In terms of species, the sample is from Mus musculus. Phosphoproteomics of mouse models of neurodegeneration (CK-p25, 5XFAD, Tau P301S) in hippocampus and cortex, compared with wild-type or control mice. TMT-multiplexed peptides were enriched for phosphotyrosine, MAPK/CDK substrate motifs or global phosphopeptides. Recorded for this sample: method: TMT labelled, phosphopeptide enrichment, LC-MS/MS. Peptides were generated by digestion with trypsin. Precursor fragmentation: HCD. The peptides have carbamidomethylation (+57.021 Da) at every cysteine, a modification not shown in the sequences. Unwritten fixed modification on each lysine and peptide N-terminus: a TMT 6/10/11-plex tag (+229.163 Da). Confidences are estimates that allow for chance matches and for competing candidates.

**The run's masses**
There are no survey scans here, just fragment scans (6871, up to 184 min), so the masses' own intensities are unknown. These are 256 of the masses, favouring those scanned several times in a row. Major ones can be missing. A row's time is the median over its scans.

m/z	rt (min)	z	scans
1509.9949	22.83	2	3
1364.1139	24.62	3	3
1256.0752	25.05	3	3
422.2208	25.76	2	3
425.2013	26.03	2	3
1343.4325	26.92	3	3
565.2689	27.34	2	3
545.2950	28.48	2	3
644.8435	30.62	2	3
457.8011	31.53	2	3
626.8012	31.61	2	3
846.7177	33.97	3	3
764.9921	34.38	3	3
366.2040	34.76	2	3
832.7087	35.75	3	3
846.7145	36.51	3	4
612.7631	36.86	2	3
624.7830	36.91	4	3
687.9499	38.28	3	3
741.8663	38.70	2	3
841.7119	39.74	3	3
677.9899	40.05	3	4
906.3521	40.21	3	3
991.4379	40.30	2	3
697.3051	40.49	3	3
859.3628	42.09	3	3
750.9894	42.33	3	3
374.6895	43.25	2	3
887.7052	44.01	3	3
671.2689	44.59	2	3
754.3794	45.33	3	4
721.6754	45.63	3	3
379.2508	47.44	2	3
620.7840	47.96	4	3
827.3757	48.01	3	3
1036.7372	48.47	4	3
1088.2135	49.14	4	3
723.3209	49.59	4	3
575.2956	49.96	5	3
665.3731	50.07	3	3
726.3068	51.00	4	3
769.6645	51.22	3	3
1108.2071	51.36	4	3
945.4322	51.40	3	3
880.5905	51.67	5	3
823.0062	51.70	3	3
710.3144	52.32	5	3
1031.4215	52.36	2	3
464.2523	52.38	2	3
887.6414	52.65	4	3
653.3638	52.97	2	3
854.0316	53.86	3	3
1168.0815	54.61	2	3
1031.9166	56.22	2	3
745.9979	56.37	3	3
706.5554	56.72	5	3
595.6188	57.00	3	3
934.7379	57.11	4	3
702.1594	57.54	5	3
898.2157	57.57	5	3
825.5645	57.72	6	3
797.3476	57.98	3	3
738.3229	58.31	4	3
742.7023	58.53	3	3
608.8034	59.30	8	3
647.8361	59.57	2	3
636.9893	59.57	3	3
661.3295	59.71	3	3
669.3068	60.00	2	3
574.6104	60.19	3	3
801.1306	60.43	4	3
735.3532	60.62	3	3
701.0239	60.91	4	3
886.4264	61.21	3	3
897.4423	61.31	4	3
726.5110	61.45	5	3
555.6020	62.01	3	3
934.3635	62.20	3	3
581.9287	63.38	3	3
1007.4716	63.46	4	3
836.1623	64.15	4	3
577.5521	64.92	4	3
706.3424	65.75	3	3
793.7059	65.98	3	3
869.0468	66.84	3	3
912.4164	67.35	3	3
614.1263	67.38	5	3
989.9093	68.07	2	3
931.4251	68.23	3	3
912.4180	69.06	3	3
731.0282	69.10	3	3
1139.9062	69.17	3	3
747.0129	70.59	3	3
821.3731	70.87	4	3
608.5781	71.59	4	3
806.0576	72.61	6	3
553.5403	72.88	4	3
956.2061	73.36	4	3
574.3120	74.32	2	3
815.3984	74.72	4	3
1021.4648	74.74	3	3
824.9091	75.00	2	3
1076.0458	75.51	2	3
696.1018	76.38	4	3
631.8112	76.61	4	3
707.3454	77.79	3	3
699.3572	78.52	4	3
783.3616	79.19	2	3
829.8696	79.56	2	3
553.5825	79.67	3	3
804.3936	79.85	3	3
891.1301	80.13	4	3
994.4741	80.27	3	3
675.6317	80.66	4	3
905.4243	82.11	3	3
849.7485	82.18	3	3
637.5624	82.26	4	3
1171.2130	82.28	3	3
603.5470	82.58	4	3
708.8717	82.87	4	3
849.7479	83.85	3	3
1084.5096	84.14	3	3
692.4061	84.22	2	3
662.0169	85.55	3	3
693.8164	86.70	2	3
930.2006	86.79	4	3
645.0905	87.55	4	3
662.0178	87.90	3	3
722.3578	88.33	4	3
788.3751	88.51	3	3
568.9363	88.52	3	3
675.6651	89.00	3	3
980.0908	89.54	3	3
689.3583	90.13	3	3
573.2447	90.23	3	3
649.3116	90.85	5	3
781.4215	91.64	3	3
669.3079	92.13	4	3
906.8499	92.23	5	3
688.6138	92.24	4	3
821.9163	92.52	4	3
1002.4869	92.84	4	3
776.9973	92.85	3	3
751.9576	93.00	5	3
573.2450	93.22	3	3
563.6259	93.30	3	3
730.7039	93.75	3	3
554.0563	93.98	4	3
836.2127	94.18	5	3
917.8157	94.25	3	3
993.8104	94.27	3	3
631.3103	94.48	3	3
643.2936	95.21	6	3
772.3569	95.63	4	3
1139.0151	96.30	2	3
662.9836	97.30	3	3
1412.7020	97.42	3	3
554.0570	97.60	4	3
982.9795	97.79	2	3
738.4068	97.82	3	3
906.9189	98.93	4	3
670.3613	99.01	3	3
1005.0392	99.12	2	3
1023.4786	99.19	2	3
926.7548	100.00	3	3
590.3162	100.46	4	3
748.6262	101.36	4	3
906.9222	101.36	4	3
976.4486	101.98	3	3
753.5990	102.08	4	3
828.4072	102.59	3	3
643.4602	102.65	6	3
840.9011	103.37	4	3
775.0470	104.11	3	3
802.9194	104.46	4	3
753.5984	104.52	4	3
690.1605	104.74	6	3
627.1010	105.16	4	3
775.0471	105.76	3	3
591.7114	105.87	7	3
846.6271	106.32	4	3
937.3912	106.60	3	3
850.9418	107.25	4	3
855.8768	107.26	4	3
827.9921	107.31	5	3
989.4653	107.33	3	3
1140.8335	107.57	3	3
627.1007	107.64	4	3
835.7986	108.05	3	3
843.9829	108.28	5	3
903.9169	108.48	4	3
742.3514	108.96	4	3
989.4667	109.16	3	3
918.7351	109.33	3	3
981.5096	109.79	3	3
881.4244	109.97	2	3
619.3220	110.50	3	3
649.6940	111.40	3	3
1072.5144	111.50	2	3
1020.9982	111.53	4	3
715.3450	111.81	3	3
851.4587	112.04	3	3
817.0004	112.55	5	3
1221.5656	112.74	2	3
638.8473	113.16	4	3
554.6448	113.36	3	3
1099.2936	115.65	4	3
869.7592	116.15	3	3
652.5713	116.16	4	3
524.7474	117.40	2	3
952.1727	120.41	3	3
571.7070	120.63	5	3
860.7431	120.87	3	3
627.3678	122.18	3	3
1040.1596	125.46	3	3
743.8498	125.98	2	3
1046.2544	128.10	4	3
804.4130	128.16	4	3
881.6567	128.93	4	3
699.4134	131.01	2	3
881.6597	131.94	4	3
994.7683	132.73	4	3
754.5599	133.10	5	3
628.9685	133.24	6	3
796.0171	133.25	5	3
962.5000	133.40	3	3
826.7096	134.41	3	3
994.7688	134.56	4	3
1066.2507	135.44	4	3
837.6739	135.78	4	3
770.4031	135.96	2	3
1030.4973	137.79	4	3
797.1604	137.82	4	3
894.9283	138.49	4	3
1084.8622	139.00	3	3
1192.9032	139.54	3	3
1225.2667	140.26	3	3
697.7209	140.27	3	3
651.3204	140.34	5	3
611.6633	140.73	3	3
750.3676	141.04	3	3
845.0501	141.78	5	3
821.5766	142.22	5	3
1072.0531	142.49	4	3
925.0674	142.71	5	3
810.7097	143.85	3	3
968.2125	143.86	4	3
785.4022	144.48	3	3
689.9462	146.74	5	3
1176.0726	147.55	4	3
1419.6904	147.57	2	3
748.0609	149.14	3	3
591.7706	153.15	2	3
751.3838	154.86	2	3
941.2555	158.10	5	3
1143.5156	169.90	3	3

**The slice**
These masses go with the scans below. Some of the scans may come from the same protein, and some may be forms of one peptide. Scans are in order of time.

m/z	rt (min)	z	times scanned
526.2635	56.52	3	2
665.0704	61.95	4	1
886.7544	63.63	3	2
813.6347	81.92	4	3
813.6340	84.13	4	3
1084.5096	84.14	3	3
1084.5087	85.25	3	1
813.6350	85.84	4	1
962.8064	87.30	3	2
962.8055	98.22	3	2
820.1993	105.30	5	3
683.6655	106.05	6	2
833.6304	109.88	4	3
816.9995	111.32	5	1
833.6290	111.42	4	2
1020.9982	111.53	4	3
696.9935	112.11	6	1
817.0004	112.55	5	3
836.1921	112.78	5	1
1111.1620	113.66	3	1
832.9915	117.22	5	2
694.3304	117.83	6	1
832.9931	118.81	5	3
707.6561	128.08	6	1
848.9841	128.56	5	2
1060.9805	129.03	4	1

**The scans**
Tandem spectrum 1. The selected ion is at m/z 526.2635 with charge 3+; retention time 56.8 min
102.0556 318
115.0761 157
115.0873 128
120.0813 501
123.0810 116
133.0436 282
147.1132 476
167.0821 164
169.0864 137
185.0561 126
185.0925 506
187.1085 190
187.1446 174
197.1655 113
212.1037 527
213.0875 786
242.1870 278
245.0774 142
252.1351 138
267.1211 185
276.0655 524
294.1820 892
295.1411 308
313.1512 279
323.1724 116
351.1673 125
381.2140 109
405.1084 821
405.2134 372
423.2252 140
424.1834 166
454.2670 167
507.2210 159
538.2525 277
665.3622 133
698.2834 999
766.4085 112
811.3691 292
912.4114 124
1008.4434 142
Match: S[+79.9663]QAQSTDSSK
Match confidence: 35%
Not ruled out: SQAQS[+79.9663]TDSSK (25%)
Assignments (best match): y4 at 665.3622, y5 at 766.4085, b5 at 811.3691, b6 at 912.4114, b2-H2O at 507.2210

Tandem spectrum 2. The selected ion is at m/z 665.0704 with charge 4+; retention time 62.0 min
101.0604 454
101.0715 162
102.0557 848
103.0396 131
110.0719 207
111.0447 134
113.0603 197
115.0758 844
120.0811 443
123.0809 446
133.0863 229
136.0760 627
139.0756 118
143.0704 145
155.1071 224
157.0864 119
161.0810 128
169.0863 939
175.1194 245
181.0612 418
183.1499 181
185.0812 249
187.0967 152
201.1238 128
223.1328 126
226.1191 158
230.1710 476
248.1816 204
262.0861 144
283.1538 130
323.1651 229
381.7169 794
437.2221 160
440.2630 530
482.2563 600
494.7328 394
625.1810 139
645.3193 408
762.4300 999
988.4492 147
Match: HDYVEDSSEGGLS[+79.9663]PLPPQPPAR
Match confidence: 65%
Not ruled out: HDYVEDSS[+79.9663]EGGLSPLPPQPPAR (15%); HDYVEDS[+79.9663]SEGGLSPLPPQPPAR (10%)
Source protein: Protein bassoon (Bsn, O88737)
Assignments (best match): y1 at 175.1194, y4 at 440.2630, y7 at 762.4300, y7++ at 381.7169, b2 at 482.2563, b3 at 645.3193, b3++ at 323.1651, b5++ at 437.2221, b6 at 988.4492, b6++ at 494.7328, imm(Q) at 101.0715, imm(E) at 102.0557, imm(H) at 110.0719, imm(Y) at 136.0760, cleaved tag at 230.1710

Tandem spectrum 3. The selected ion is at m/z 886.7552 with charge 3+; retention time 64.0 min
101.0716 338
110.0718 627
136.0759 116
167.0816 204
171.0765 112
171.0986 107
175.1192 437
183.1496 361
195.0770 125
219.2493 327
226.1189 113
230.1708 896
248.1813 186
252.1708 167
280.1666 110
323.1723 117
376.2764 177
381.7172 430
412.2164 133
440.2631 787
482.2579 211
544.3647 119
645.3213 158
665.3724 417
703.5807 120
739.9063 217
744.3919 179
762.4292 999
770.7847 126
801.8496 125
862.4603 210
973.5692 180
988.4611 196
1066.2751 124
Match: HDYVEDSSEGGLS[+79.9663]PLPPQPPAR isolated at M+1
Match confidence: 70%
Not ruled out: HDYVEDSS[+79.9663]EGGLSPLPPQPPAR isolated at M+1 (10%); HDYVEDS[+79.9663]SEGGLSPLPPQPPAR isolated at M+1 (10%)
Source protein: Protein bassoon (Bsn, O88737)
Assignments (best match): y1 at 175.1192, y4 at 440.2631, y6 at 665.3724, y7 at 762.4292, y7++ at 381.7172, b2 at 482.2579, b3 at 645.3213, b4 at 744.3919, b6 at 988.4611, int PQ at 226.1189, int PPQ at 323.1723, imm(Q) at 101.0716, imm(H) at 110.0718, imm(Y) at 136.0759, cleaved tag at 230.1708

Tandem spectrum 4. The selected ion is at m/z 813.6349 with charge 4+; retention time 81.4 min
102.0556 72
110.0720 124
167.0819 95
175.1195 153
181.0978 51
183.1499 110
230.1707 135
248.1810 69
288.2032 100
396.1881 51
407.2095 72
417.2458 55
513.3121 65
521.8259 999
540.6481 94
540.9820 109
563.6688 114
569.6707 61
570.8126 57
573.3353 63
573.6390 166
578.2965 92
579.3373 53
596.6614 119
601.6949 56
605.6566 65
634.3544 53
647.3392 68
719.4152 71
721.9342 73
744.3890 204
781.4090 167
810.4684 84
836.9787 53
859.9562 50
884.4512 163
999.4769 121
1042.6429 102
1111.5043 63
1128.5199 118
Match: ERSKT[+79.9663]PPSNLS[+79.9663]PIEDAS[+79.9663]PTEELR
Match confidence: 85%
Not ruled out: ERS[+79.9663]KTPPSNLS[+79.9663]PIEDAS[+79.9663]PTEELR (10%)
Source protein: Protein bassoon (Bsn, O88737)
Assignments (best match): y1 at 175.1195, y2 at 288.2032, y3 at 417.2458, y5 at 647.3392, y6 at 744.3890, b5++ at 570.8126, y7-H3PO4++ at 407.2095, y8-H3PO4 at 884.4512, y9-H3PO4 at 999.4769, y10-H3PO4 at 1128.5199, b5-H3PO4 at 1042.6429, b5-H3PO4++ at 521.8259, b9-H3PO4++ at 719.4152, int PPSN at 396.1881, imm(E) at 102.0556, cleaved tag at 230.1707

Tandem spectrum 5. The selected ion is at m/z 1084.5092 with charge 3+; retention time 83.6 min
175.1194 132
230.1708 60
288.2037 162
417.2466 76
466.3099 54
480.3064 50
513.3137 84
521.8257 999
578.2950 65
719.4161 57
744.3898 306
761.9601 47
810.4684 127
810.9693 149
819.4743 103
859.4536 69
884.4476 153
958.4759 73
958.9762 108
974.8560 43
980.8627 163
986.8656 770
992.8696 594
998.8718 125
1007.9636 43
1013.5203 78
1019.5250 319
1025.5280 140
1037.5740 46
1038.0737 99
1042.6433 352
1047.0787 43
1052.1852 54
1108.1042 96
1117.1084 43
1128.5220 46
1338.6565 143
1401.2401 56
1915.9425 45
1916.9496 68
The same neutral mass as scan 4, in a different charge state, but 2 min later. Shared peaks include that scan's y1, y2, y3 and y6.
Match: ERSKT[+79.9663]PPSNLS[+79.9663]PIEDAS[+79.9663]PTEELR
Match confidence: 90%
Source protein: Protein bassoon (Bsn, O88737)
Assignments: y1 at 175.1194, y2 at 288.2037, y3 at 417.2466, y6 at 744.3898, b4++ at 480.3064, b13++ at 1013.5203, y8-H3PO4 at 884.4476, y10-H3PO4 at 1128.5220, y12-H3PO4 at 1338.6565, b5-H3PO4 at 1042.6433, b5-H3PO4++ at 521.8257, b9-H3PO4++ at 719.4161, b11-H3PO4++ at 859.4536, cleaved tag at 230.1708

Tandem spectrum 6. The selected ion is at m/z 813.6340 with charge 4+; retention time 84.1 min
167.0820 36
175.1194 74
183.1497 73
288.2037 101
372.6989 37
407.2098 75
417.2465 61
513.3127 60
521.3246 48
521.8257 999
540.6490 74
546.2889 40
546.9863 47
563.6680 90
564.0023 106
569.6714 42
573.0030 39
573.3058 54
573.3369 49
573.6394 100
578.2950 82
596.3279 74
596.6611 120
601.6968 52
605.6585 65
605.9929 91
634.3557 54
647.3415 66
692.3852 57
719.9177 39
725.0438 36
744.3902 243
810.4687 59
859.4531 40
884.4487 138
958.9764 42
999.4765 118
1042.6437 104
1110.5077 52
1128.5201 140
The same neutral mass as scan 5, at another charge. The peaks in common include that scan's y1, y2, y3 and y6.
Match: ERSKT[+79.9663]PPSNLS[+79.9663]PIEDAS[+79.9663]PTEELR
Match confidence: 70%
Not ruled out: ERSKT[+79.9663]PPS[+79.9663]NLSPIEDAS[+79.9663]PTEELR (20%); ERS[+79.9663]KTPPSNLS[+79.9663]PIEDAS[+79.9663]PTEELR (5%)
Source protein: Protein bassoon (Bsn, O88737)
Assignments (best match): y1 at 175.1194, y2 at 288.2037, y3 at 417.2465, y4 at 546.2889, y5 at 647.3415, y6 at 744.3902, y6++ at 372.6989, y7-H3PO4++ at 407.2098, y8-H3PO4 at 884.4487, y9-H3PO4 at 999.4765, y10-H3PO4 at 1128.5201, b5-H3PO4 at 1042.6437, b5-H3PO4++ at 521.8257, b11-H3PO4++ at 859.4531

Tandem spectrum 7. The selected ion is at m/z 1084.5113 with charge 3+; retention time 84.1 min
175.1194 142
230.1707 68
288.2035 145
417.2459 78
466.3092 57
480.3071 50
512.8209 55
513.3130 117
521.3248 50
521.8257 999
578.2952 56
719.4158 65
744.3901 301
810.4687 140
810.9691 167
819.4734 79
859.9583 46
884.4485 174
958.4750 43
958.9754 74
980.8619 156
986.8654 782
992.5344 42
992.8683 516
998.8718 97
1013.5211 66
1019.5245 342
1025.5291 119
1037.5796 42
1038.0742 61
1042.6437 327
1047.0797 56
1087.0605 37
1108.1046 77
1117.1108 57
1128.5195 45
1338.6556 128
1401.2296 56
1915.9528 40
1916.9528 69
The same neutral mass as scan 4, at another charge, but 3 min later. The peaks in common include scan 4's y1, y2, y3 and y6.
Match: ERSKT[+79.9663]PPSNLS[+79.9663]PIEDAS[+79.9663]PTEELR
Match confidence: 85%
Source protein: Protein bassoon (Bsn, O88737)
Assignments: y1 at 175.1194, y2 at 288.2035, y3 at 417.2459, y6 at 744.3901, b4++ at 480.3071, b13++ at 1013.5211, y8-H3PO4 at 884.4485, y10-H3PO4 at 1128.5195, y12-H3PO4 at 1338.6556, b5-H3PO4 at 1042.6437, b5-H3PO4++ at 521.8257, b9-H3PO4++ at 719.4158, cleaved tag at 230.1707

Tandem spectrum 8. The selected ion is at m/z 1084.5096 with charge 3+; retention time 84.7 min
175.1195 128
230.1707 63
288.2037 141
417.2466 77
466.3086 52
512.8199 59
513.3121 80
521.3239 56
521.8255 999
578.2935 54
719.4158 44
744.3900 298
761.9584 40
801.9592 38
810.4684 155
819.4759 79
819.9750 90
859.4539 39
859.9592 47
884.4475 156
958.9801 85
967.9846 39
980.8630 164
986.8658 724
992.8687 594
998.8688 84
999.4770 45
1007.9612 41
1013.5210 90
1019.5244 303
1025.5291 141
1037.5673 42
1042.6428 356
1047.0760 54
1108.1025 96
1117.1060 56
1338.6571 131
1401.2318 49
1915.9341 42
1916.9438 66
The same precursor as scan 5. Shared peaks include that scan's b13++, y1, y2, y3 and y6.
Match: ERSKT[+79.9663]PPSNLS[+79.9663]PIEDAS[+79.9663]PTEELR
Match confidence: 85%
Source protein: Protein bassoon (Bsn, O88737)
Assignments: y1 at 175.1195, y2 at 288.2037, y3 at 417.2466, y6 at 744.3900, b13++ at 1013.5210, y8-H3PO4 at 884.4475, y9-H3PO4 at 999.4770, y12-H3PO4 at 1338.6571, b5-H3PO4 at 1042.6428, b5-H3PO4++ at 521.8255, b9-H3PO4++ at 719.4158, b11-H3PO4++ at 859.4539, cleaved tag at 230.1707, b11-H3PO4++ iso1 at 859.9592

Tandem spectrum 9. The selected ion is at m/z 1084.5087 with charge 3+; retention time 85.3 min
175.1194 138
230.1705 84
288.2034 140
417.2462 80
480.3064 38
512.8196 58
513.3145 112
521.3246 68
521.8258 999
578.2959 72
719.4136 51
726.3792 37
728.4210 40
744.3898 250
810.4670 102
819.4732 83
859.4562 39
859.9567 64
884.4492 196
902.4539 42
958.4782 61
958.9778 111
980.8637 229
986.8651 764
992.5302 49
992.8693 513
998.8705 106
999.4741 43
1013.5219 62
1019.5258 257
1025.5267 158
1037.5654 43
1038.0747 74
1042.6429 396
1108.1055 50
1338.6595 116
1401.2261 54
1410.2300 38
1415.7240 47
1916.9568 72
The same precursor as scan 5, but 2 min later. The peaks in common include scan 5's b4++, b13++, y1, y2, y3 and y6.
Match: ERSKT[+79.9663]PPSNLS[+79.9663]PIEDAS[+79.9663]PTEELR
Match confidence: 95%
Source protein: Protein bassoon (Bsn, O88737)
Assignments: y1 at 175.1194, y2 at 288.2034, y3 at 417.2462, y6 at 744.3898, b4++ at 480.3064, b13++ at 1013.5219, y6-H2O at 726.3792, y8-H3PO4 at 884.4492, y9-H3PO4 at 999.4741, y12-H3PO4 at 1338.6595, b5-H3PO4 at 1042.6429, b5-H3PO4++ at 521.8258, b9-H3PO4++ at 719.4136, b11-H3PO4++ at 859.4562, cleaved tag at 230.1705, b11-H3PO4++ iso1 at 859.9567

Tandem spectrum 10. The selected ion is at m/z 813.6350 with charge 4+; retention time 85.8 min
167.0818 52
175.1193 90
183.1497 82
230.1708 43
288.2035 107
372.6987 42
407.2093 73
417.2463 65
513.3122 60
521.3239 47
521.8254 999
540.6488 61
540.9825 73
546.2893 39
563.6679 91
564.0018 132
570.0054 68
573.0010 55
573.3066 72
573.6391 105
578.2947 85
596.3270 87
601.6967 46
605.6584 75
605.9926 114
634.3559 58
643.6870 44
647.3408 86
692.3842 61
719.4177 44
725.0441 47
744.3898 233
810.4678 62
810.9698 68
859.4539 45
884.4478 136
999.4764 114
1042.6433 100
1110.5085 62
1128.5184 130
The same precursor as scan 4, but 4 min later. The peaks in common include scan 4's y1, y2, y3, y5 and y6.
Match: ERSKT[+79.9663]PPSNLS[+79.9663]PIEDAS[+79.9663]PTEELR
Match confidence: 85%
Not ruled out: ERS[+79.9663]KTPPSNLS[+79.9663]PIEDAS[+79.9663]PTEELR (5%)
Source protein: Protein bassoon (Bsn, O88737)
Assignments (best match): y1 at 175.1193, y2 at 288.2035, y3 at 417.2463, y4 at 546.2893, y5 at 647.3408, y6 at 744.3898, y6++ at 372.6987, y7-H3PO4++ at 407.2093, y8-H3PO4 at 884.4478, y9-H3PO4 at 999.4764, y10-H3PO4 at 1128.5184, b5-H3PO4 at 1042.6433, b5-H3PO4++ at 521.8254, b9-H3PO4++ at 719.4177, b11-H3PO4++ at 859.4539, cleaved tag at 230.1708

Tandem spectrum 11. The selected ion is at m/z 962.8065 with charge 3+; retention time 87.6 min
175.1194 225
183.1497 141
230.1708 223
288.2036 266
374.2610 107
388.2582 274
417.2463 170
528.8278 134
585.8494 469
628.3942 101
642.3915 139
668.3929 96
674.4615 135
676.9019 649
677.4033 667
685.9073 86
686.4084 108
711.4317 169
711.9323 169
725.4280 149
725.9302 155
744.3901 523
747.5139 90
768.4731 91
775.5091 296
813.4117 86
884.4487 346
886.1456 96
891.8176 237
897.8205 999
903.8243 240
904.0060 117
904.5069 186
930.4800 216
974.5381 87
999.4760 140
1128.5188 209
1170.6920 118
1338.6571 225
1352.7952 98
Relative to scan 9, the neutral mass is about 365.11 Da lighter. The peaks in common include scan 9's y1, y2, y3 and y6.
Match: SKTPPSNLS[+79.9663]PIEDAS[+79.9663]PTEELR
Match confidence: 99%
Source protein: Protein bassoon (Bsn, O88737)
Assignments: y1 at 175.1194, y2 at 288.2036, y3 at 417.2463, y6 at 744.3901, b2 at 674.4615, b3 at 775.5091, b3++ at 388.2582, b6++ at 528.8278, b7 at 1170.6920, b7++ at 585.8494, b8++ at 642.3915, y7-H3PO4 at 813.4117, y8-H3PO4 at 884.4487, y9-H3PO4 at 999.4760, y10-H3PO4 at 1128.5188, y12-H3PO4 at 1338.6571, b9-H3PO4 at 1352.7952, b9-H3PO4++ at 676.9019, b10-H3PO4++ at 725.4280, b13-H3PO4++ at 904.0060, a3 at 747.5139, cleaved tag at 230.1708, b9-H3PO4++ iso1 at 677.4033, b10-H3PO4++ iso1 at 725.9302, b13-H3PO4++ iso1 at 904.5069

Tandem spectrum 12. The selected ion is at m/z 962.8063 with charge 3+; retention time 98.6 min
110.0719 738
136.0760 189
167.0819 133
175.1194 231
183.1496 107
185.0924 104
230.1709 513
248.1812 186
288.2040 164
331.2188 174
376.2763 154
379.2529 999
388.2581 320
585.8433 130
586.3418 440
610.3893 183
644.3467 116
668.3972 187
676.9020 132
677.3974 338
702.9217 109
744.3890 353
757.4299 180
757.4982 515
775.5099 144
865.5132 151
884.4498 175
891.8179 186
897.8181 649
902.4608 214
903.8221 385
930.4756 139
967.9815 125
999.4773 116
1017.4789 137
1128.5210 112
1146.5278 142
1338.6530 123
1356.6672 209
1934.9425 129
Match: SKTPPS[+79.9663]NLS[+79.9663]PIEDASPTEELR
Match confidence: 40%
Not ruled out: SKTPPSNLS[+79.9663]PIEDAS[+79.9663]PTEELR (35%); SKT[+79.9663]PPSNLS[+79.9663]PIEDASPTEELR (10%)
Source protein: Protein bassoon (Bsn, O88737)
Assignments (best match): y1 at 175.1194, y2 at 288.2040, y6 at 744.3890, y8 at 902.4608, y9 at 1017.4789, y10 at 1146.5278, y12 at 1356.6672, b3 at 775.5099, b3++ at 388.2581, y8-H2O at 884.4498, y9-H2O at 999.4773, y10-H2O at 1128.5210, y12-H2O at 1338.6530, b3-H2O at 757.4982, b3-H2O++ at 379.2529, int SP-H2O at 167.0819, int SP at 185.0924, cleaved tag at 230.1709

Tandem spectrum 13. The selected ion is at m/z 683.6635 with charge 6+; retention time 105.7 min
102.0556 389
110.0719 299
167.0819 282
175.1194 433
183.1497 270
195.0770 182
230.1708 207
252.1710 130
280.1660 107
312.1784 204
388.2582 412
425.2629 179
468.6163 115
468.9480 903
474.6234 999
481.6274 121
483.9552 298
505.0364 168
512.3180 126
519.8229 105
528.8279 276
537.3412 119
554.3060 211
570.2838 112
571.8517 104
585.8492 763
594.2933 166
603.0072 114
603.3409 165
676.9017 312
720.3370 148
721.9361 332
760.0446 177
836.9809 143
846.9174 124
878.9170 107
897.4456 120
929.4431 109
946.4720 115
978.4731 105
Compared with scan 11, this peptide measures about 1210.54 Da heavier. The peaks in common include that scan's b3++, b6++, b7++ and y1.
Match: SKTPPSNLS[+79.9663]PIEDAS[+79.9663]PTEELRQAAEM[+15.9949]EELHR
Match confidence: 65%
Not ruled out: SKTPPS[+79.9663]NLSPIEDAS[+79.9663]PTEELRQAAEM[+15.9949]EELHR (10%)
Source protein: Protein bassoon (Bsn, O88737), if the peptide is right
Assignments (best match): y1 at 175.1194, y2 at 312.1784, y3 at 425.2629, y4 at 554.3060, y14++ at 878.9170, y15++ at 929.4431, b3++ at 388.2582, b6++ at 528.8279, b7++ at 585.8492, y14-CH4SO++ at 846.9174, y15-CH4SO++ at 897.4456, b6-H2O++ at 519.8229, b9-H3PO4++ at 676.9017, imm(E) at 102.0556, imm(H) at 110.0719, cleaved tag at 230.1708

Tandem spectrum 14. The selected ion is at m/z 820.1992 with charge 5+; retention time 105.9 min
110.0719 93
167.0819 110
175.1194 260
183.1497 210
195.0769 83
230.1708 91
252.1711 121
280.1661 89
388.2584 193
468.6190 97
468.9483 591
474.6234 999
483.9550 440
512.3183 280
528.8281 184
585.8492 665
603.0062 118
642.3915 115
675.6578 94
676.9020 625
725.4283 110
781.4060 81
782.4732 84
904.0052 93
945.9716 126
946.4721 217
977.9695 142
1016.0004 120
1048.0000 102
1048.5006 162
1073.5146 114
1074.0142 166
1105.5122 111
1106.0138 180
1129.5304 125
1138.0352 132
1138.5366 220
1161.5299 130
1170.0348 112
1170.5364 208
Relative to scan 11, the neutral mass is about 1210.56 Da heavier. Recurring here: that scan's b3++, b6++, b7++, b8++ and y1.
Match: SKTPPSNLS[+79.9663]PIEDAS[+79.9663]PTEELRQAAEM[+15.9949]EELHR
Match confidence: 90%
Source protein: Protein bassoon (Bsn, O88737)
Assignments: y1 at 175.1194, y16++ at 977.9695, b3++ at 388.2584, b6++ at 528.8281, b7++ at 585.8492, b8++ at 642.3915, y16-CH4SO++ at 945.9716, y18-H3PO4++ at 1048.0000, y19-H3PO4++ at 1105.5122, y20-H3PO4++ at 1170.0348, b9-H3PO4++ at 676.9020, b10-H3PO4++ at 725.4283, b13-H3PO4++ at 904.0052, imm(H) at 110.0719, cleaved tag at 230.1708, y16-CH4SO++ iso1 at 946.4721, y18-H3PO4++ iso1 at 1048.5006, y19-H3PO4++ iso1 at 1106.0138, y20-H3PO4++ iso1 at 1170.5364

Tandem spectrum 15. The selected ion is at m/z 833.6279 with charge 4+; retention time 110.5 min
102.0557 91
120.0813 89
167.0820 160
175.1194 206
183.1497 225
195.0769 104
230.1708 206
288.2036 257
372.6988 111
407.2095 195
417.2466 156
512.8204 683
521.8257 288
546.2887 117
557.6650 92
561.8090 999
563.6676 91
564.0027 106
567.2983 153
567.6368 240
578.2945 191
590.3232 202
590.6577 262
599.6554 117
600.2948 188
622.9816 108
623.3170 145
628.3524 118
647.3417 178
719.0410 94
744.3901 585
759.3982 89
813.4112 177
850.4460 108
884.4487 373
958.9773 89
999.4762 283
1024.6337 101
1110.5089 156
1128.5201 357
Against scan 7, this peptide measures about 79.97 Da heavier. Recurring here: scan 7's y1, y2, y3 and y6.
Match: ERS[+79.9663]KT[+79.9663]PPSNLS[+79.9663]PIEDAS[+79.9663]PTEELR
Match confidence: 55%
Not ruled out: ERSKT[+79.9663]PPS[+79.9663]NLS[+79.9663]PIEDAS[+79.9663]PTEELR (35%); ERS[+79.9663]KTPPS[+79.9663]NLS[+79.9663]PIEDAS[+79.9663]PTEELR (5%)
Source protein: Protein bassoon (Bsn, O88737)
Assignments (best match): y1 at 175.1194, y2 at 288.2036, y3 at 417.2466, y4 at 546.2887, y5 at 647.3417, y6 at 744.3901, y6++ at 372.6988, y7-H3PO4 at 813.4112, y7-H3PO4++ at 407.2095, y8-H3PO4 at 884.4487, y9-H3PO4 at 999.4762, y10-H3PO4 at 1128.5201, b5-H3PO4++ at 561.8090, b9-H3PO4++ at 759.3982, imm(E) at 102.0557, cleaved tag at 230.1708

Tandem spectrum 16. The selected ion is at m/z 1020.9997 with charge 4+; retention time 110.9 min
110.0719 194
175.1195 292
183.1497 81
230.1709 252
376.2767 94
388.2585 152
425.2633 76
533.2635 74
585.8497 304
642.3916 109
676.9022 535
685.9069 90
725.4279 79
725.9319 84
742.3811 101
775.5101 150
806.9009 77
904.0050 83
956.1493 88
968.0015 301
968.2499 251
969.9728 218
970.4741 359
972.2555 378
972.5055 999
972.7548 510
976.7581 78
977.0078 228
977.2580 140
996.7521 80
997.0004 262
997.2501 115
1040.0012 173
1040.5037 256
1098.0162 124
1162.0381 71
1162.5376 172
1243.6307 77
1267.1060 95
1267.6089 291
Relative to scan 14, this peptide measures about 15.99 Da lighter. Recurring here: that scan's b3++, b7++, b8++ and y1. Moved by the same mass, divided by the ion's charge: that scan's y16++ to 969.9728.
Match: SKTPPSNLS[+79.9663]PIEDAS[+79.9663]PTEELRQAAEMEELHR
Match confidence: 90%
Source protein: Protein bassoon (Bsn, O88737)
Assignments: y1 at 175.1195, y3 at 425.2633, y16++ at 969.9728, b3 at 775.5101, b3++ at 388.2585, b7++ at 585.8497, b8++ at 642.3916, y18-H3PO4++ at 1040.0012, y22-H3PO4++ at 1267.1060, b9-H3PO4++ at 676.9022, b10-H3PO4++ at 725.4279, b13-H3PO4++ at 904.0050, imm(H) at 110.0719, cleaved tag at 230.1709, b10-H3PO4++ iso1 at 725.9319, y16++ iso1 at 970.4741, y18-H3PO4++ iso1 at 1040.5037

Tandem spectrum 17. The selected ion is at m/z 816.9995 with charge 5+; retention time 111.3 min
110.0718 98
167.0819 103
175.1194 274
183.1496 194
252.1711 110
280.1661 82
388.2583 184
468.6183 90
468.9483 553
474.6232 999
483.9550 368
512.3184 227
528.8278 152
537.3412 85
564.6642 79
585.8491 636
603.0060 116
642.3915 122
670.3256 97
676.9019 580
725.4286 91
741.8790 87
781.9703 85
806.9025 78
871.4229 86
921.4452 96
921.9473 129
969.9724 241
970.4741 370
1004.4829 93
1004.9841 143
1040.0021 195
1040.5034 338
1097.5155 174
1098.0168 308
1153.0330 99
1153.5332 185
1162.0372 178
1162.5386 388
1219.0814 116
The same neutral mass as scan 16, at another charge and at about the same time. Recurring here: that scan's b3++, b7++, b8++, y1 and y16++.
Match: SKTPPSNLS[+79.9663]PIEDAS[+79.9663]PTEELRQAAEMEELHR
Match confidence: 90%
Source protein: Protein bassoon (Bsn, O88737)
Assignments: y1 at 175.1194, y12++ at 741.8790, y15++ at 921.4452, y16++ at 969.9724, b3++ at 388.2583, b6++ at 528.8278, b7++ at 585.8491, b8++ at 642.3915, y17-H3PO4++ at 1004.4829, y18-H3PO4++ at 1040.0021, y19-H3PO4++ at 1097.5155, b9-H3PO4++ at 676.9019, b10-H3PO4++ at 725.4286, b11-H3PO4++ at 781.9703, b17-NH3++ at 1162.5386, imm(H) at 110.0718, y15++ iso1 at 921.9473, y16++ iso1 at 970.4741, y17-H3PO4++ iso1 at 1004.9841, y18-H3PO4++ iso1 at 1040.5034, y19-H3PO4++ iso1 at 1098.0168

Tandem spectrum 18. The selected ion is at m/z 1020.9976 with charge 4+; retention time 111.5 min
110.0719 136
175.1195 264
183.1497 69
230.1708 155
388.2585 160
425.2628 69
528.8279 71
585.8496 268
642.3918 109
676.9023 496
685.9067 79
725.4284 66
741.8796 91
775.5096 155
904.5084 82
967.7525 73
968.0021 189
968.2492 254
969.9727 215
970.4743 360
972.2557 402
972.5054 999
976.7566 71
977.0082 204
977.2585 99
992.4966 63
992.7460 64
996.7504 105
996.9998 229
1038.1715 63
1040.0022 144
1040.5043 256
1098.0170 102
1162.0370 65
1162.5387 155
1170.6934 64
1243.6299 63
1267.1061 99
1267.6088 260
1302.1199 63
Same neutral mass as scan 17, at another charge and at about the same time. Recurring here: scan 17's b3++, b6++, b7++, b8++, y1, y12++ and y16++.
Match: SKTPPSNLS[+79.9663]PIEDAS[+79.9663]PTEELRQAAEMEELHR
Match confidence: 90%
Source protein: Protein bassoon (Bsn, O88737)
Assignments: y1 at 175.1195, y3 at 425.2628, y12++ at 741.8796, y16++ at 969.9727, b3 at 775.5096, b3++ at 388.2585, b6++ at 528.8279, b7 at 1170.6934, b7++ at 585.8496, b8++ at 642.3918, y18-H3PO4++ at 1040.0022, y22-H3PO4++ at 1267.1061, b9-H3PO4++ at 676.9023, b10-H3PO4++ at 725.4284, imm(H) at 110.0719, cleaved tag at 230.1708, y16++ iso1 at 970.4743, y18-H3PO4++ iso1 at 1040.5043, y22-H3PO4++ iso1 at 1267.6088

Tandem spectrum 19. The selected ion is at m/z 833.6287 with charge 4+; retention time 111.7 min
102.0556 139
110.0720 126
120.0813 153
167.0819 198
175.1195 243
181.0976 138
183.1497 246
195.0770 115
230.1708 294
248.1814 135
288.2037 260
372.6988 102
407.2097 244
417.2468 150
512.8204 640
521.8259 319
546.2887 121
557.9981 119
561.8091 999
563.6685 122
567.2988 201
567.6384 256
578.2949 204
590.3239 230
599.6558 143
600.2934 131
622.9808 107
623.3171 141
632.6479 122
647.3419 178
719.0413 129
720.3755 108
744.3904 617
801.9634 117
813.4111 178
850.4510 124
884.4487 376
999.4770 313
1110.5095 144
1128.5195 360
Match: ERS[+79.9663]KT[+79.9663]PPSNLS[+79.9663]PIEDAS[+79.9663]PTEELR
Match confidence: 50%
Not ruled out: ERSKT[+79.9663]PPS[+79.9663]NLS[+79.9663]PIEDAS[+79.9663]PTEELR (35%); ERS[+79.9663]KT[+79.9663]PPS[+79.9663]NLSPIEDAS[+79.9663]PTEELR (10%); ERS[+79.9663]KTPPS[+79.9663]NLS[+79.9663]PIEDAS[+79.9663]PTEELR (5%)
Source protein: Protein bassoon (Bsn, O88737)
Assignments (best match): y1 at 175.1195, y2 at 288.2037, y3 at 417.2468, y4 at 546.2887, y5 at 647.3419, y6 at 744.3904, y6++ at 372.6988, y7-H3PO4 at 813.4111, y7-H3PO4++ at 407.2097, y8-H3PO4 at 884.4487, y9-H3PO4 at 999.4770, y10-H3PO4 at 1128.5195, b5-H3PO4++ at 561.8091, imm(E) at 102.0556, cleaved tag at 230.1708

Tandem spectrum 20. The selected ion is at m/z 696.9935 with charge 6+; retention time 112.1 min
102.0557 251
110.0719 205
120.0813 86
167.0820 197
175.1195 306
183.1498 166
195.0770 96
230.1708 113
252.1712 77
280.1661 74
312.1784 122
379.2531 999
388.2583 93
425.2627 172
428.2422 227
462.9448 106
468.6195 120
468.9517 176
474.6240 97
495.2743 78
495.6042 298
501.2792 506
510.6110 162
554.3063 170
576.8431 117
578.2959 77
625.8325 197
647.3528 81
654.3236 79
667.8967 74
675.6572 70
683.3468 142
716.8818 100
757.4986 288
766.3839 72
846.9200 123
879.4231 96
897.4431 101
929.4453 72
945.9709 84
Compared with scan 14, this peptide measures about 79.96 Da heavier. The peaks in common include scan 14's y1. Moved by the same mass, divided by the ion's charge: scan 14's b3++ to 428.2422, b7++ to 625.8325.
Match: SKT[+79.9663]PPSNLS[+79.9663]PIEDAS[+79.9663]PTEELRQAAEM[+15.9949]EELHR
Match confidence: 70%
Not ruled out: S[+79.9663]KTPPSNLS[+79.9663]PIEDAS[+79.9663]PTEELRQAAEM[+15.9949]EELHR (10%)
Source protein: Protein bassoon (Bsn, O88737), if the peptide is right
Assignments (best match): y1 at 175.1195, y2 at 312.1784, y3 at 425.2627, y4 at 554.3063, y5 at 683.3468, y15++ at 929.4453, b3++ at 428.2422, b7++ at 625.8325, y6-CH4SO at 766.3839, y15-CH4SO++ at 897.4431, b3-H3PO4 at 757.4986, b3-H3PO4++ at 379.2531, b7-H3PO4++ at 576.8431, b9-H3PO4++ at 716.8818, imm(E) at 102.0557, imm(H) at 110.0719, cleaved tag at 230.1708

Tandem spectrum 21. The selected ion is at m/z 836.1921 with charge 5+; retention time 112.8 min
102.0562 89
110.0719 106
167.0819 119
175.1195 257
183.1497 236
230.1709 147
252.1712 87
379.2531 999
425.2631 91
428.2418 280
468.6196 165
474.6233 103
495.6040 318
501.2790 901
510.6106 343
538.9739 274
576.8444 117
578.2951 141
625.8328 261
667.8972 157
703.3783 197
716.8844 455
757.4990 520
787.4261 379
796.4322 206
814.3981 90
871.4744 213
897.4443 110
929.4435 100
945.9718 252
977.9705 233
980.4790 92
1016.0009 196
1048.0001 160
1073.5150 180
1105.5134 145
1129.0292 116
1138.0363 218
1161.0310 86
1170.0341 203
Against scan 14, this peptide measures about 79.96 Da heavier. The peaks in common include scan 14's y1 and y16++. Moved by the same mass, divided by the ion's charge: that scan's b3++ to 428.2418, b7++ to 625.8328.
Match: SKT[+79.9663]PPSNLS[+79.9663]PIEDAS[+79.9663]PTEELRQAAEM[+15.9949]EELHR
Match confidence: 70%
Not ruled out: S[+79.9663]KTPPSNLS[+79.9663]PIEDAS[+79.9663]PTEELRQAAEM[+15.9949]EELHR (15%)
Source protein: Protein bassoon (Bsn, O88737)
Assignments (best match): y1 at 175.1195, y3 at 425.2631, y15++ at 929.4435, y16++ at 977.9705, b3++ at 428.2418, b7++ at 625.8328, b10++ at 814.3981, y15-CH4SO++ at 897.4443, y16-CH4SO++ at 945.9718, y18-H3PO4++ at 1048.0001, y19-H3PO4++ at 1105.5134, y20-H3PO4++ at 1170.0341, b3-H3PO4 at 757.4990, b3-H3PO4++ at 379.2531, b7-H3PO4++ at 576.8444, b9-H3PO4++ at 716.8844, imm(E) at 102.0562, imm(H) at 110.0719, cleaved tag at 230.1709

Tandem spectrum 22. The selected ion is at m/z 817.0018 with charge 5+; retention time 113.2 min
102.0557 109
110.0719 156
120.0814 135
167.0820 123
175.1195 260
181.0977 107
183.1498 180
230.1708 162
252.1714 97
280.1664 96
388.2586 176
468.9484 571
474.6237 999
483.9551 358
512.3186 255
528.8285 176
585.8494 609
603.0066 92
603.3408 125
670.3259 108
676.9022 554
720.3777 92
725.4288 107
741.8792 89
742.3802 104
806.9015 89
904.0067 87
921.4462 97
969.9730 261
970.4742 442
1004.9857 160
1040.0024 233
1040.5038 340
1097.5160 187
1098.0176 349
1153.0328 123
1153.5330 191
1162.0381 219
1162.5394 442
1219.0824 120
The same neutral mass as scan 16, in a different charge state, but 2 min later. The peaks in common include scan 16's b3++, b7++, y1 and y16++.
Match: SKTPPSNLS[+79.9663]PIEDAS[+79.9663]PTEELRQAAEMEELHR
Match confidence: 85%
Source protein: Protein bassoon (Bsn, O88737)
Assignments: y1 at 175.1195, y12++ at 741.8792, y15++ at 921.4462, y16++ at 969.9730, b3++ at 388.2586, b6++ at 528.8285, b7++ at 585.8494, y18-H3PO4++ at 1040.0024, y19-H3PO4++ at 1097.5160, b9-H3PO4++ at 676.9022, b10-H3PO4++ at 725.4288, b13-H3PO4++ at 904.0067, b17-NH3++ at 1162.5394, imm(E) at 102.0557, imm(H) at 110.0719, cleaved tag at 230.1708, y12++ iso1 at 742.3802, y16++ iso1 at 970.4742, y18-H3PO4++ iso1 at 1040.5038, y19-H3PO4++ iso1 at 1098.0176

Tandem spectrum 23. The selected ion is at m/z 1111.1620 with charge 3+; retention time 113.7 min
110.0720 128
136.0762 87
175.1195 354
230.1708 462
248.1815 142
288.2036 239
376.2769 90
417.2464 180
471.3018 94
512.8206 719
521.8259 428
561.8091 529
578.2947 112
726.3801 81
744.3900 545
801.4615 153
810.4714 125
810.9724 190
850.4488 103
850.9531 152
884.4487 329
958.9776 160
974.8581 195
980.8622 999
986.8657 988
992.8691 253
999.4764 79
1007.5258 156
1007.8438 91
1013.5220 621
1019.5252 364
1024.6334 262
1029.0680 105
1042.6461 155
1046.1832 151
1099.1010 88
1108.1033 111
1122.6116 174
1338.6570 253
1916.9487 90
Match: ERS[+79.9663]KT[+79.9663]PPSNLS[+79.9663]PIEDAS[+79.9663]PTEELR
Match confidence: 40%
Not ruled out: ERS[+79.9663]KTPPS[+79.9663]NLS[+79.9663]PIEDAS[+79.9663]PTEELR (20%); ERSKT[+79.9663]PPS[+79.9663]NLS[+79.9663]PIEDAS[+79.9663]PTEELR (10%); ERS[+79.9663]KT[+79.9663]PPS[+79.9663]NLSPIEDAS[+79.9663]PTEELR (10%)
Source protein: Protein bassoon (Bsn, O88737)
Assignments (best match): y1 at 175.1195, y2 at 288.2036, y3 at 417.2464, y6 at 744.3900, y6-H2O at 726.3801, y8-H3PO4 at 884.4487, y9-H3PO4 at 999.4764, y12-H3PO4 at 1338.6570, b4-H3PO4++ at 471.3018, b5-H3PO4 at 1122.6116, b5-H3PO4++ at 561.8091, cleaved tag at 230.1708

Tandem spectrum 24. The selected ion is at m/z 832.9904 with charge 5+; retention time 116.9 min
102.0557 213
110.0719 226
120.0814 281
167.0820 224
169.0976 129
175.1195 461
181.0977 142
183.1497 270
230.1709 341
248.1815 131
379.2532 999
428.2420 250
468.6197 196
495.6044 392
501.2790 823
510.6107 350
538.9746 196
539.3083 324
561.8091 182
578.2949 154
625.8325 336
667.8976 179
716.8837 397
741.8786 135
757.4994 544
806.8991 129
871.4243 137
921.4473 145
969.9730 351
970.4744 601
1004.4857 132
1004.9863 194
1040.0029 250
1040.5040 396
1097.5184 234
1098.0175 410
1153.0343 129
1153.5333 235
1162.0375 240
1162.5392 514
Compared with scan 22, the neutral mass is about 79.94 Da heavier. Shared peaks include that scan's y1, y12++, y15++ and y16++. Moved by the same mass, divided by the ion's charge: scan 22's b7++ to 625.8325.
Match: SKT[+79.9663]PPSNLS[+79.9663]PIEDAS[+79.9663]PTEELRQAAEMEELHR
Match confidence: 55%
Not ruled out: S[+79.9663]KTPPSNLS[+79.9663]PIEDAS[+79.9663]PTEELRQAAEMEELHR (30%)
Source protein: Protein bassoon (Bsn, O88737)
Assignments (best match): y1 at 175.1195, y12++ at 741.8786, y15++ at 921.4473, y16++ at 969.9730, b3++ at 428.2420, b7++ at 625.8325, y17-H3PO4++ at 1004.4857, y18-H3PO4++ at 1040.0029, y19-H3PO4++ at 1097.5184, b3-H3PO4 at 757.4994, b3-H3PO4++ at 379.2532, b9-H3PO4++ at 716.8837, imm(E) at 102.0557, imm(H) at 110.0719, cleaved tag at 230.1709, y16++ iso1 at 970.4744, y17-H3PO4++ iso1 at 1004.9863, y18-H3PO4++ iso1 at 1040.5040, y19-H3PO4++ iso1 at 1098.0175

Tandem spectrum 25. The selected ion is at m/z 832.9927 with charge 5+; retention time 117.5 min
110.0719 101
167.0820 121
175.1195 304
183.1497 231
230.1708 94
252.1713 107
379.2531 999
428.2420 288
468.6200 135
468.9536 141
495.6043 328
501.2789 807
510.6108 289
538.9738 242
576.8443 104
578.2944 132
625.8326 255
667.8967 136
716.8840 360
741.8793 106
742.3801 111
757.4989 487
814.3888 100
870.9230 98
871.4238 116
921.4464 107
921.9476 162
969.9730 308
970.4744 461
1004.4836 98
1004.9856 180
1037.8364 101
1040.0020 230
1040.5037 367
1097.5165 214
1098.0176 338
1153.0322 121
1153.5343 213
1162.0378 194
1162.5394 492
Against scan 22, the neutral mass is about 79.95 Da heavier. Shared peaks include that scan's y1, y12++, y15++ and y16++. Moved by the same mass, divided by the ion's charge: that scan's b3++ to 428.2420, b7++ to 625.8326.
Match: SKT[+79.9663]PPSNLS[+79.9663]PIEDAS[+79.9663]PTEELRQAAEMEELHR
Match confidence: 65%
Not ruled out: S[+79.9663]KTPPSNLS[+79.9663]PIEDAS[+79.9663]PTEELRQAAEMEELHR (25%)
Source protein: Protein bassoon (Bsn, O88737)
Assignments (best match): y1 at 175.1195, y6 at 814.3888, y12++ at 741.8793, y14++ at 870.9230, y15++ at 921.4464, y16++ at 969.9730, b3++ at 428.2420, b7++ at 625.8326, y17-H3PO4++ at 1004.4836, y18-H3PO4++ at 1040.0020, y19-H3PO4++ at 1097.5165, b3-H3PO4 at 757.4989, b3-H3PO4++ at 379.2531, b7-H3PO4++ at 576.8443, b9-H3PO4++ at 716.8840, imm(H) at 110.0719, cleaved tag at 230.1708, y12++ iso1 at 742.3801, y14++ iso1 at 871.4238, y15++ iso1 at 921.9476, y16++ iso1 at 970.4744, y17-H3PO4++ iso1 at 1004.9856, y18-H3PO4++ iso1 at 1040.5037, y19-H3PO4++ iso1 at 1098.0176

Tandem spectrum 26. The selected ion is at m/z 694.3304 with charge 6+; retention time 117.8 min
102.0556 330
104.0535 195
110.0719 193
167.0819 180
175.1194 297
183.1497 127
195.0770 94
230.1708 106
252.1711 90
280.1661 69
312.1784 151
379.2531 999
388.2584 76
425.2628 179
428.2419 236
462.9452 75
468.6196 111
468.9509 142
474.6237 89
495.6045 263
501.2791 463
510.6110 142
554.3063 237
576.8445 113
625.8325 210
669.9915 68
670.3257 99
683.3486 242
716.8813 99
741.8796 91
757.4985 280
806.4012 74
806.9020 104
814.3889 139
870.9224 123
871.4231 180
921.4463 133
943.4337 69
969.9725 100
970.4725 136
Compared with scan 22, the neutral mass is about 79.97 Da heavier. The peaks in common include scan 22's y1, y12++, y15++ and y16++. Shifted by that mass, divided by the ion's charge: scan 22's b3++ to 428.2419, b7++ to 625.8325.
Match: SKT[+79.9663]PPSNLS[+79.9663]PIEDAS[+79.9663]PTEELRQAAEMEELHR
Match confidence: 85%
Not ruled out: S[+79.9663]KTPPSNLS[+79.9663]PIEDAS[+79.9663]PTEELRQAAEMEELHR (10%)
Source protein: Protein bassoon (Bsn, O88737)
Assignments (best match): y1 at 175.1194, y2 at 312.1784, y3 at 425.2628, y4 at 554.3063, y5 at 683.3486, y6 at 814.3889, y7 at 943.4337, y12++ at 741.8796, y13++ at 806.4012, y14++ at 870.9224, y15++ at 921.4463, y16++ at 969.9725, b3++ at 428.2419, b7++ at 625.8325, b3-H3PO4 at 757.4985, b3-H3PO4++ at 379.2531, b7-H3PO4++ at 576.8445, b9-H3PO4++ at 716.8813, imm(E) at 102.0556, imm(M) at 104.0535, imm(H) at 110.0719, cleaved tag at 230.1708, y13++ iso1 at 806.9020, y14++ iso1 at 871.4231, y16++ iso1 at 970.4725

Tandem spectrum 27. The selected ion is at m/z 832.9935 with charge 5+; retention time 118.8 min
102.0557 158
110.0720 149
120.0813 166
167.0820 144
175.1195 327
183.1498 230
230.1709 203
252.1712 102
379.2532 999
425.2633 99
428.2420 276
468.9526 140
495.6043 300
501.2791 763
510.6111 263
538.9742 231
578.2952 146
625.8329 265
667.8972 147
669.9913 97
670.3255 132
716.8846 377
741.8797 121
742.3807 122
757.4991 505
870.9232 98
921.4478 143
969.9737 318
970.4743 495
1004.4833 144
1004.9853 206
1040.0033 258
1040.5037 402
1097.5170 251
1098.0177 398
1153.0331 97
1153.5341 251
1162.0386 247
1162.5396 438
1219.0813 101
Same neutral mass as scan 26, in a different charge state. Recurring here: scan 26's b3++, b7++, y1, y3, y12++, y15++ and y16++.
Match: SKT[+79.9663]PPSNLS[+79.9663]PIEDAS[+79.9663]PTEELRQAAEMEELHR
Match confidence: 60%
Not ruled out: S[+79.9663]KTPPSNLS[+79.9663]PIEDAS[+79.9663]PTEELRQAAEMEELHR (25%)
Source protein: Protein bassoon (Bsn, O88737)
Assignments (best match): y1 at 175.1195, y3 at 425.2633, y12++ at 741.8797, y15++ at 921.4478, y16++ at 969.9737, b3++ at 428.2420, b7++ at 625.8329, y17-H3PO4++ at 1004.4833, y18-H3PO4++ at 1040.0033, y19-H3PO4++ at 1097.5170, b3-H3PO4 at 757.4991, b3-H3PO4++ at 379.2532, b9-H3PO4++ at 716.8846, imm(E) at 102.0557, imm(H) at 110.0720, cleaved tag at 230.1709, y12++ iso1 at 742.3807, y16++ iso1 at 970.4743, y17-H3PO4++ iso1 at 1004.9853, y18-H3PO4++ iso1 at 1040.5037, y19-H3PO4++ iso1 at 1098.0177

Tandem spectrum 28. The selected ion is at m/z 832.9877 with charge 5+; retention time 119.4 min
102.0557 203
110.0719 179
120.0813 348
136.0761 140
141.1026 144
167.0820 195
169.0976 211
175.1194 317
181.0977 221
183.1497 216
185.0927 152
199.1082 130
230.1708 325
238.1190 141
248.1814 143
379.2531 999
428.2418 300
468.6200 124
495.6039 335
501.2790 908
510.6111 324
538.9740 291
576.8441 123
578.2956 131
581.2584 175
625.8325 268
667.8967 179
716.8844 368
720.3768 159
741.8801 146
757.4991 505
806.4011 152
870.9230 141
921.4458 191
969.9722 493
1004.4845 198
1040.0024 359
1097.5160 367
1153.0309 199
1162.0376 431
Same neutral mass as scan 26, in a different charge state, but 2 min later. The peaks in common include that scan's b3++, b7++, y1, y12++, y13++, y14++, y15++ and y16++.
Match: SKT[+79.9663]PPSNLS[+79.9663]PIEDAS[+79.9663]PTEELRQAAEMEELHR
Match confidence: 60%
Not ruled out: S[+79.9663]KTPPSNLS[+79.9663]PIEDAS[+79.9663]PTEELRQAAEMEELHR (25%)
Source protein: Protein bassoon (Bsn, O88737)
Assignments (best match): y1 at 175.1194, y12++ at 741.8801, y13++ at 806.4011, y14++ at 870.9230, y15++ at 921.4458, y16++ at 969.9722, b3++ at 428.2418, b7++ at 625.8325, y17-H3PO4++ at 1004.4845, y18-H3PO4++ at 1040.0024, y19-H3PO4++ at 1097.5160, b3-H3PO4 at 757.4991, b3-H3PO4++ at 379.2531, b7-H3PO4++ at 576.8441, b9-H3PO4++ at 716.8844, int PS-H2O at 167.0820, int PT-H2O at 181.0977, int PS at 185.0927, int PT at 199.1082, imm(E) at 102.0557, imm(H) at 110.0719, cleaved tag at 230.1708

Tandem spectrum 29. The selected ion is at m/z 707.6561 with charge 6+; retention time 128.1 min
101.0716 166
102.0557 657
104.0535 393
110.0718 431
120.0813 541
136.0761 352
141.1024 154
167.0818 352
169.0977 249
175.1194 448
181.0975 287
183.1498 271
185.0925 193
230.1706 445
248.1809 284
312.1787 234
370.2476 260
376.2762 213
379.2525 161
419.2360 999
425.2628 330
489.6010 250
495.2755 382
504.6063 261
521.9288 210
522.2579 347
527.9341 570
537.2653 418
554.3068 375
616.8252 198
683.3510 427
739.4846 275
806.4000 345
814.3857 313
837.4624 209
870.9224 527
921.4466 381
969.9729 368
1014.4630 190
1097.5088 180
Against scan 26, this peptide measures about 79.95 Da heavier. Recurring here: that scan's y3, y4, y5, y6, y13++, y14++, y15++ and y16++.
Match: S[+79.9663]KT[+79.9663]PPSNLS[+79.9663]PIEDAS[+79.9663]PTEELRQAAEMEELHR
Match confidence: 75%
Not ruled out: S[+79.9663]KT[+79.9663]PPS[+79.9663]NLSPIEDAS[+79.9663]PTEELRQAAEMEELHR (5%)
Source protein: Protein bassoon (Bsn, O88737), if the peptide is right
Assignments (best match): y1 at 175.1194, y2 at 312.1787, y3 at 425.2628, y4 at 554.3068, y5 at 683.3510, y6 at 814.3857, y8 at 1014.4630, y13++ at 806.4000, y14++ at 870.9224, y15++ at 921.4466, y16++ at 969.9729, y19-H3PO4++ at 1097.5088, b3-H3PO4 at 837.4624, b3-H3PO4++ at 419.2360, b7-H3PO4++ at 616.8252, int PS-H2O at 167.0818, int PS at 185.0925, imm(Q) at 101.0716, imm(E) at 102.0557, imm(M) at 104.0535, imm(H) at 110.0718, cleaved tag at 230.1706

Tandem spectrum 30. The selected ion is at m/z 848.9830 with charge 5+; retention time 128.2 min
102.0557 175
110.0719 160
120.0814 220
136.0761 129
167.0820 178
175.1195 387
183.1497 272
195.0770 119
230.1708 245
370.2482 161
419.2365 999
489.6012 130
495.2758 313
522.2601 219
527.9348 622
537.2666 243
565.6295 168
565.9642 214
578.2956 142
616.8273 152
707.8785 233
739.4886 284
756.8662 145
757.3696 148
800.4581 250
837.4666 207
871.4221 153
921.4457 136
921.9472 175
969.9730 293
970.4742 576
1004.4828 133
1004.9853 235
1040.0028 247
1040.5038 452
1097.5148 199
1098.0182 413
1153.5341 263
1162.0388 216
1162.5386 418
Compared with scan 26, this peptide measures about 79.94 Da heavier. The peaks in common include that scan's y1, y15++ and y16++.
Match: S[+79.9663]KT[+79.9663]PPSNLS[+79.9663]PIEDAS[+79.9663]PTEELRQAAEMEELHR
Match confidence: 80%
Not ruled out: S[+79.9663]KT[+79.9663]PPS[+79.9663]NLSPIEDAS[+79.9663]PTEELRQAAEMEELHR (5%)
Source protein: Protein bassoon (Bsn, O88737)
Assignments (best match): y1 at 175.1195, y15++ at 921.4457, y16++ at 969.9730, y17-H3PO4++ at 1004.4828, y18-H3PO4++ at 1040.0028, y19-H3PO4++ at 1097.5148, y20-H3PO4++ at 1162.0388, b3-H3PO4 at 837.4666, b3-H3PO4++ at 419.2365, b7-H3PO4++ at 616.8273, b9-H3PO4++ at 756.8662, imm(E) at 102.0557, imm(H) at 110.0719, cleaved tag at 230.1708, b9-H3PO4++ iso1 at 757.3696, y15++ iso1 at 921.9472, y16++ iso1 at 970.4742, y17-H3PO4++ iso1 at 1004.9853, y18-H3PO4++ iso1 at 1040.5038, y19-H3PO4++ iso1 at 1098.0182, y20-H3PO4++ iso1 at 1162.5386

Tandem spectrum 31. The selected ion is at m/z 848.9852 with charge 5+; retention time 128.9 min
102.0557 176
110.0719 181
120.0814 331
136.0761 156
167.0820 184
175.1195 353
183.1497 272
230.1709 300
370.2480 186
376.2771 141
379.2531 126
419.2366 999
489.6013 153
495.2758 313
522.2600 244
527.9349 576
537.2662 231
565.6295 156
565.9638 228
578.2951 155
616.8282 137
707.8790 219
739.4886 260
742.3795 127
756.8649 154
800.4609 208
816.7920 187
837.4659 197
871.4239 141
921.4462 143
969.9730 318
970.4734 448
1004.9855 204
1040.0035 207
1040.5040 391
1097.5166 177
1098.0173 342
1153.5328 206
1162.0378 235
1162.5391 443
Compared with scan 26, the neutral mass is about 79.95 Da heavier. Shared peaks include that scan's y1, y15++ and y16++.
Match: S[+79.9663]KT[+79.9663]PPSNLS[+79.9663]PIEDAS[+79.9663]PTEELRQAAEMEELHR
Match confidence: 75%
Not ruled out: S[+79.9663]KT[+79.9663]PPS[+79.9663]NLSPIEDAS[+79.9663]PTEELRQAAEMEELHR (10%)
Source protein: Protein bassoon (Bsn, O88737)
Assignments (best match): y1 at 175.1195, y15++ at 921.4462, y16++ at 969.9730, y18-H3PO4++ at 1040.0035, y19-H3PO4++ at 1097.5166, y20-H3PO4++ at 1162.0378, b3-H3PO4 at 837.4659, b3-H3PO4++ at 419.2366, b7-H3PO4++ at 616.8282, b9-H3PO4++ at 756.8649, imm(E) at 102.0557, imm(H) at 110.0719, cleaved tag at 230.1709, y16++ iso1 at 970.4734, y18-H3PO4++ iso1 at 1040.5040, y19-H3PO4++ iso1 at 1098.0173, y20-H3PO4++ iso1 at 1162.5391

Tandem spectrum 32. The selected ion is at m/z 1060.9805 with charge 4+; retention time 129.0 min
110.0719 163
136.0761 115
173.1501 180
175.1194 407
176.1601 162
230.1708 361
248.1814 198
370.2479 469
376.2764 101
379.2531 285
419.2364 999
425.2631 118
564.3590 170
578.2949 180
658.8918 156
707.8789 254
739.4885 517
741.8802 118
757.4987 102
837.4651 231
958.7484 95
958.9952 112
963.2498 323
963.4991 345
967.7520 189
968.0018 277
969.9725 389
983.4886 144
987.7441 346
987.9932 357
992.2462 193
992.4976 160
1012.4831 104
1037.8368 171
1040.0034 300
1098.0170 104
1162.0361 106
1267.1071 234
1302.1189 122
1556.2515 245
Match: S[+79.9663]KTPPS[+79.9663]NLS[+79.9663]PIEDAS[+79.9663]PTEELRQAAEMEELHR
Match confidence: 35%
Not ruled out: S[+79.9663]KT[+79.9663]PPSNLS[+79.9663]PIEDAS[+79.9663]PTEELRQAAEMEELHR (30%); SKT[+79.9663]PPS[+79.9663]NLS[+79.9663]PIEDAS[+79.9663]PTEELRQAAEMEELHR (20%); S[+79.9663]KT[+79.9663]PPS[+79.9663]NLSPIEDAS[+79.9663]PTEELRQAAEMEELHR (5%)
Source protein: Protein bassoon (Bsn, O88737)
Assignments (best match): y1 at 175.1194, y3 at 425.2631, y12++ at 741.8802, y16++ at 969.9725, y18-H3PO4++ at 1040.0034, y20-H3PO4++ at 1162.0361, y22-H3PO4++ at 1267.1071, b3-H3PO4 at 757.4987, b3-H2O at 837.4651, b3-H3PO4++ at 379.2531, b3-H2O++ at 419.2364, imm(H) at 110.0719, cleaved tag at 230.1708

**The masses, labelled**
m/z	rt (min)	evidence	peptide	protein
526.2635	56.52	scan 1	S[+79.9663]QAQSTDSSK (only a guess)	-
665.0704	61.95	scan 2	HDYVEDSSEGGLS[+79.9663]PLPPQPPAR (site uncertain)	Bsn
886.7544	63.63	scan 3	HDYVEDSSEGGLS[+79.9663]PLPPQPPAR isolated at M+1 (site uncertain)	Bsn
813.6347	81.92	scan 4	ERSKT[+79.9663]PPSNLS[+79.9663]PIEDAS[+79.9663]PTEELR (site uncertain)	Bsn
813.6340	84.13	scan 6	ERSKT[+79.9663]PPSNLS[+79.9663]PIEDAS[+79.9663]PTEELR (site uncertain)	Bsn
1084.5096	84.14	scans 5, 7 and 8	ERSKT[+79.9663]PPSNLS[+79.9663]PIEDAS[+79.9663]PTEELR	Bsn
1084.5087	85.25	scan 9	ERSKT[+79.9663]PPSNLS[+79.9663]PIEDAS[+79.9663]PTEELR	Bsn
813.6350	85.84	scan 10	ERSKT[+79.9663]PPSNLS[+79.9663]PIEDAS[+79.9663]PTEELR (site uncertain)	Bsn
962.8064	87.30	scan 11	SKTPPSNLS[+79.9663]PIEDAS[+79.9663]PTEELR	Bsn
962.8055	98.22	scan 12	SKTPPS[+79.9663]NLS[+79.9663]PIEDASPTEELR (site uncertain)	Bsn
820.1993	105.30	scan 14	SKTPPSNLS[+79.9663]PIEDAS[+79.9663]PTEELRQAAEM[+15.9949]EELHR	Bsn
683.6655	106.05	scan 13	SKTPPSNLS[+79.9663]PIEDAS[+79.9663]PTEELRQAAEM[+15.9949]EELHR (uncertain)	Bsn, if the peptide is right
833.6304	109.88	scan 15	ERS[+79.9663]KT[+79.9663]PPSNLS[+79.9663]PIEDAS[+79.9663]PTEELR (site uncertain)	Bsn
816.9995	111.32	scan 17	SKTPPSNLS[+79.9663]PIEDAS[+79.9663]PTEELRQAAEMEELHR	Bsn
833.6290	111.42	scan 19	ERS[+79.9663]KT[+79.9663]PPSNLS[+79.9663]PIEDAS[+79.9663]PTEELR (site uncertain)	Bsn
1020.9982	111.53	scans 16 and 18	SKTPPSNLS[+79.9663]PIEDAS[+79.9663]PTEELRQAAEMEELHR	Bsn
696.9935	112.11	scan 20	SKT[+79.9663]PPSNLS[+79.9663]PIEDAS[+79.9663]PTEELRQAAEM[+15.9949]EELHR (uncertain)	Bsn, if the peptide is right
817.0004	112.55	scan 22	SKTPPSNLS[+79.9663]PIEDAS[+79.9663]PTEELRQAAEMEELHR	Bsn
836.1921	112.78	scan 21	SKT[+79.9663]PPSNLS[+79.9663]PIEDAS[+79.9663]PTEELRQAAEM[+15.9949]EELHR (site uncertain)	Bsn
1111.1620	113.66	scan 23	ERS[+79.9663]KT[+79.9663]PPSNLS[+79.9663]PIEDAS[+79.9663]PTEELR (site uncertain)	Bsn
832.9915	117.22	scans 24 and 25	SKT[+79.9663]PPSNLS[+79.9663]PIEDAS[+79.9663]PTEELRQAAEMEELHR (site uncertain)	Bsn
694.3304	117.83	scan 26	SKT[+79.9663]PPSNLS[+79.9663]PIEDAS[+79.9663]PTEELRQAAEMEELHR (site uncertain)	Bsn
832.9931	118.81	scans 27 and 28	SKT[+79.9663]PPSNLS[+79.9663]PIEDAS[+79.9663]PTEELRQAAEMEELHR (site uncertain)	Bsn
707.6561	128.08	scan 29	S[+79.9663]KT[+79.9663]PPSNLS[+79.9663]PIEDAS[+79.9663]PTEELRQAAEMEELHR (uncertain)	Bsn, if the peptide is right
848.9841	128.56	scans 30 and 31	S[+79.9663]KT[+79.9663]PPSNLS[+79.9663]PIEDAS[+79.9663]PTEELRQAAEMEELHR (site uncertain)	Bsn
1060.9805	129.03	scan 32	S[+79.9663]KTPPS[+79.9663]NLS[+79.9663]PIEDAS[+79.9663]PTEELRQAAEMEELHR (site uncertain)	Bsn

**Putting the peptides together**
- Scans 2, 3, 4, 5, 6, 7, 8, 9, 10, 11, 12, 14, 15, 16, 17, 18, 19, 21, 22, 23, 24, 25, 26, 27, 28, 30, 31 and 32: 4 peptides of Protein bassoon (Bsn, O88737). These scans cover residues 827-848 and 1098-1130 of its 3942 residues. Scans 13, 20 and 29 may belong here too.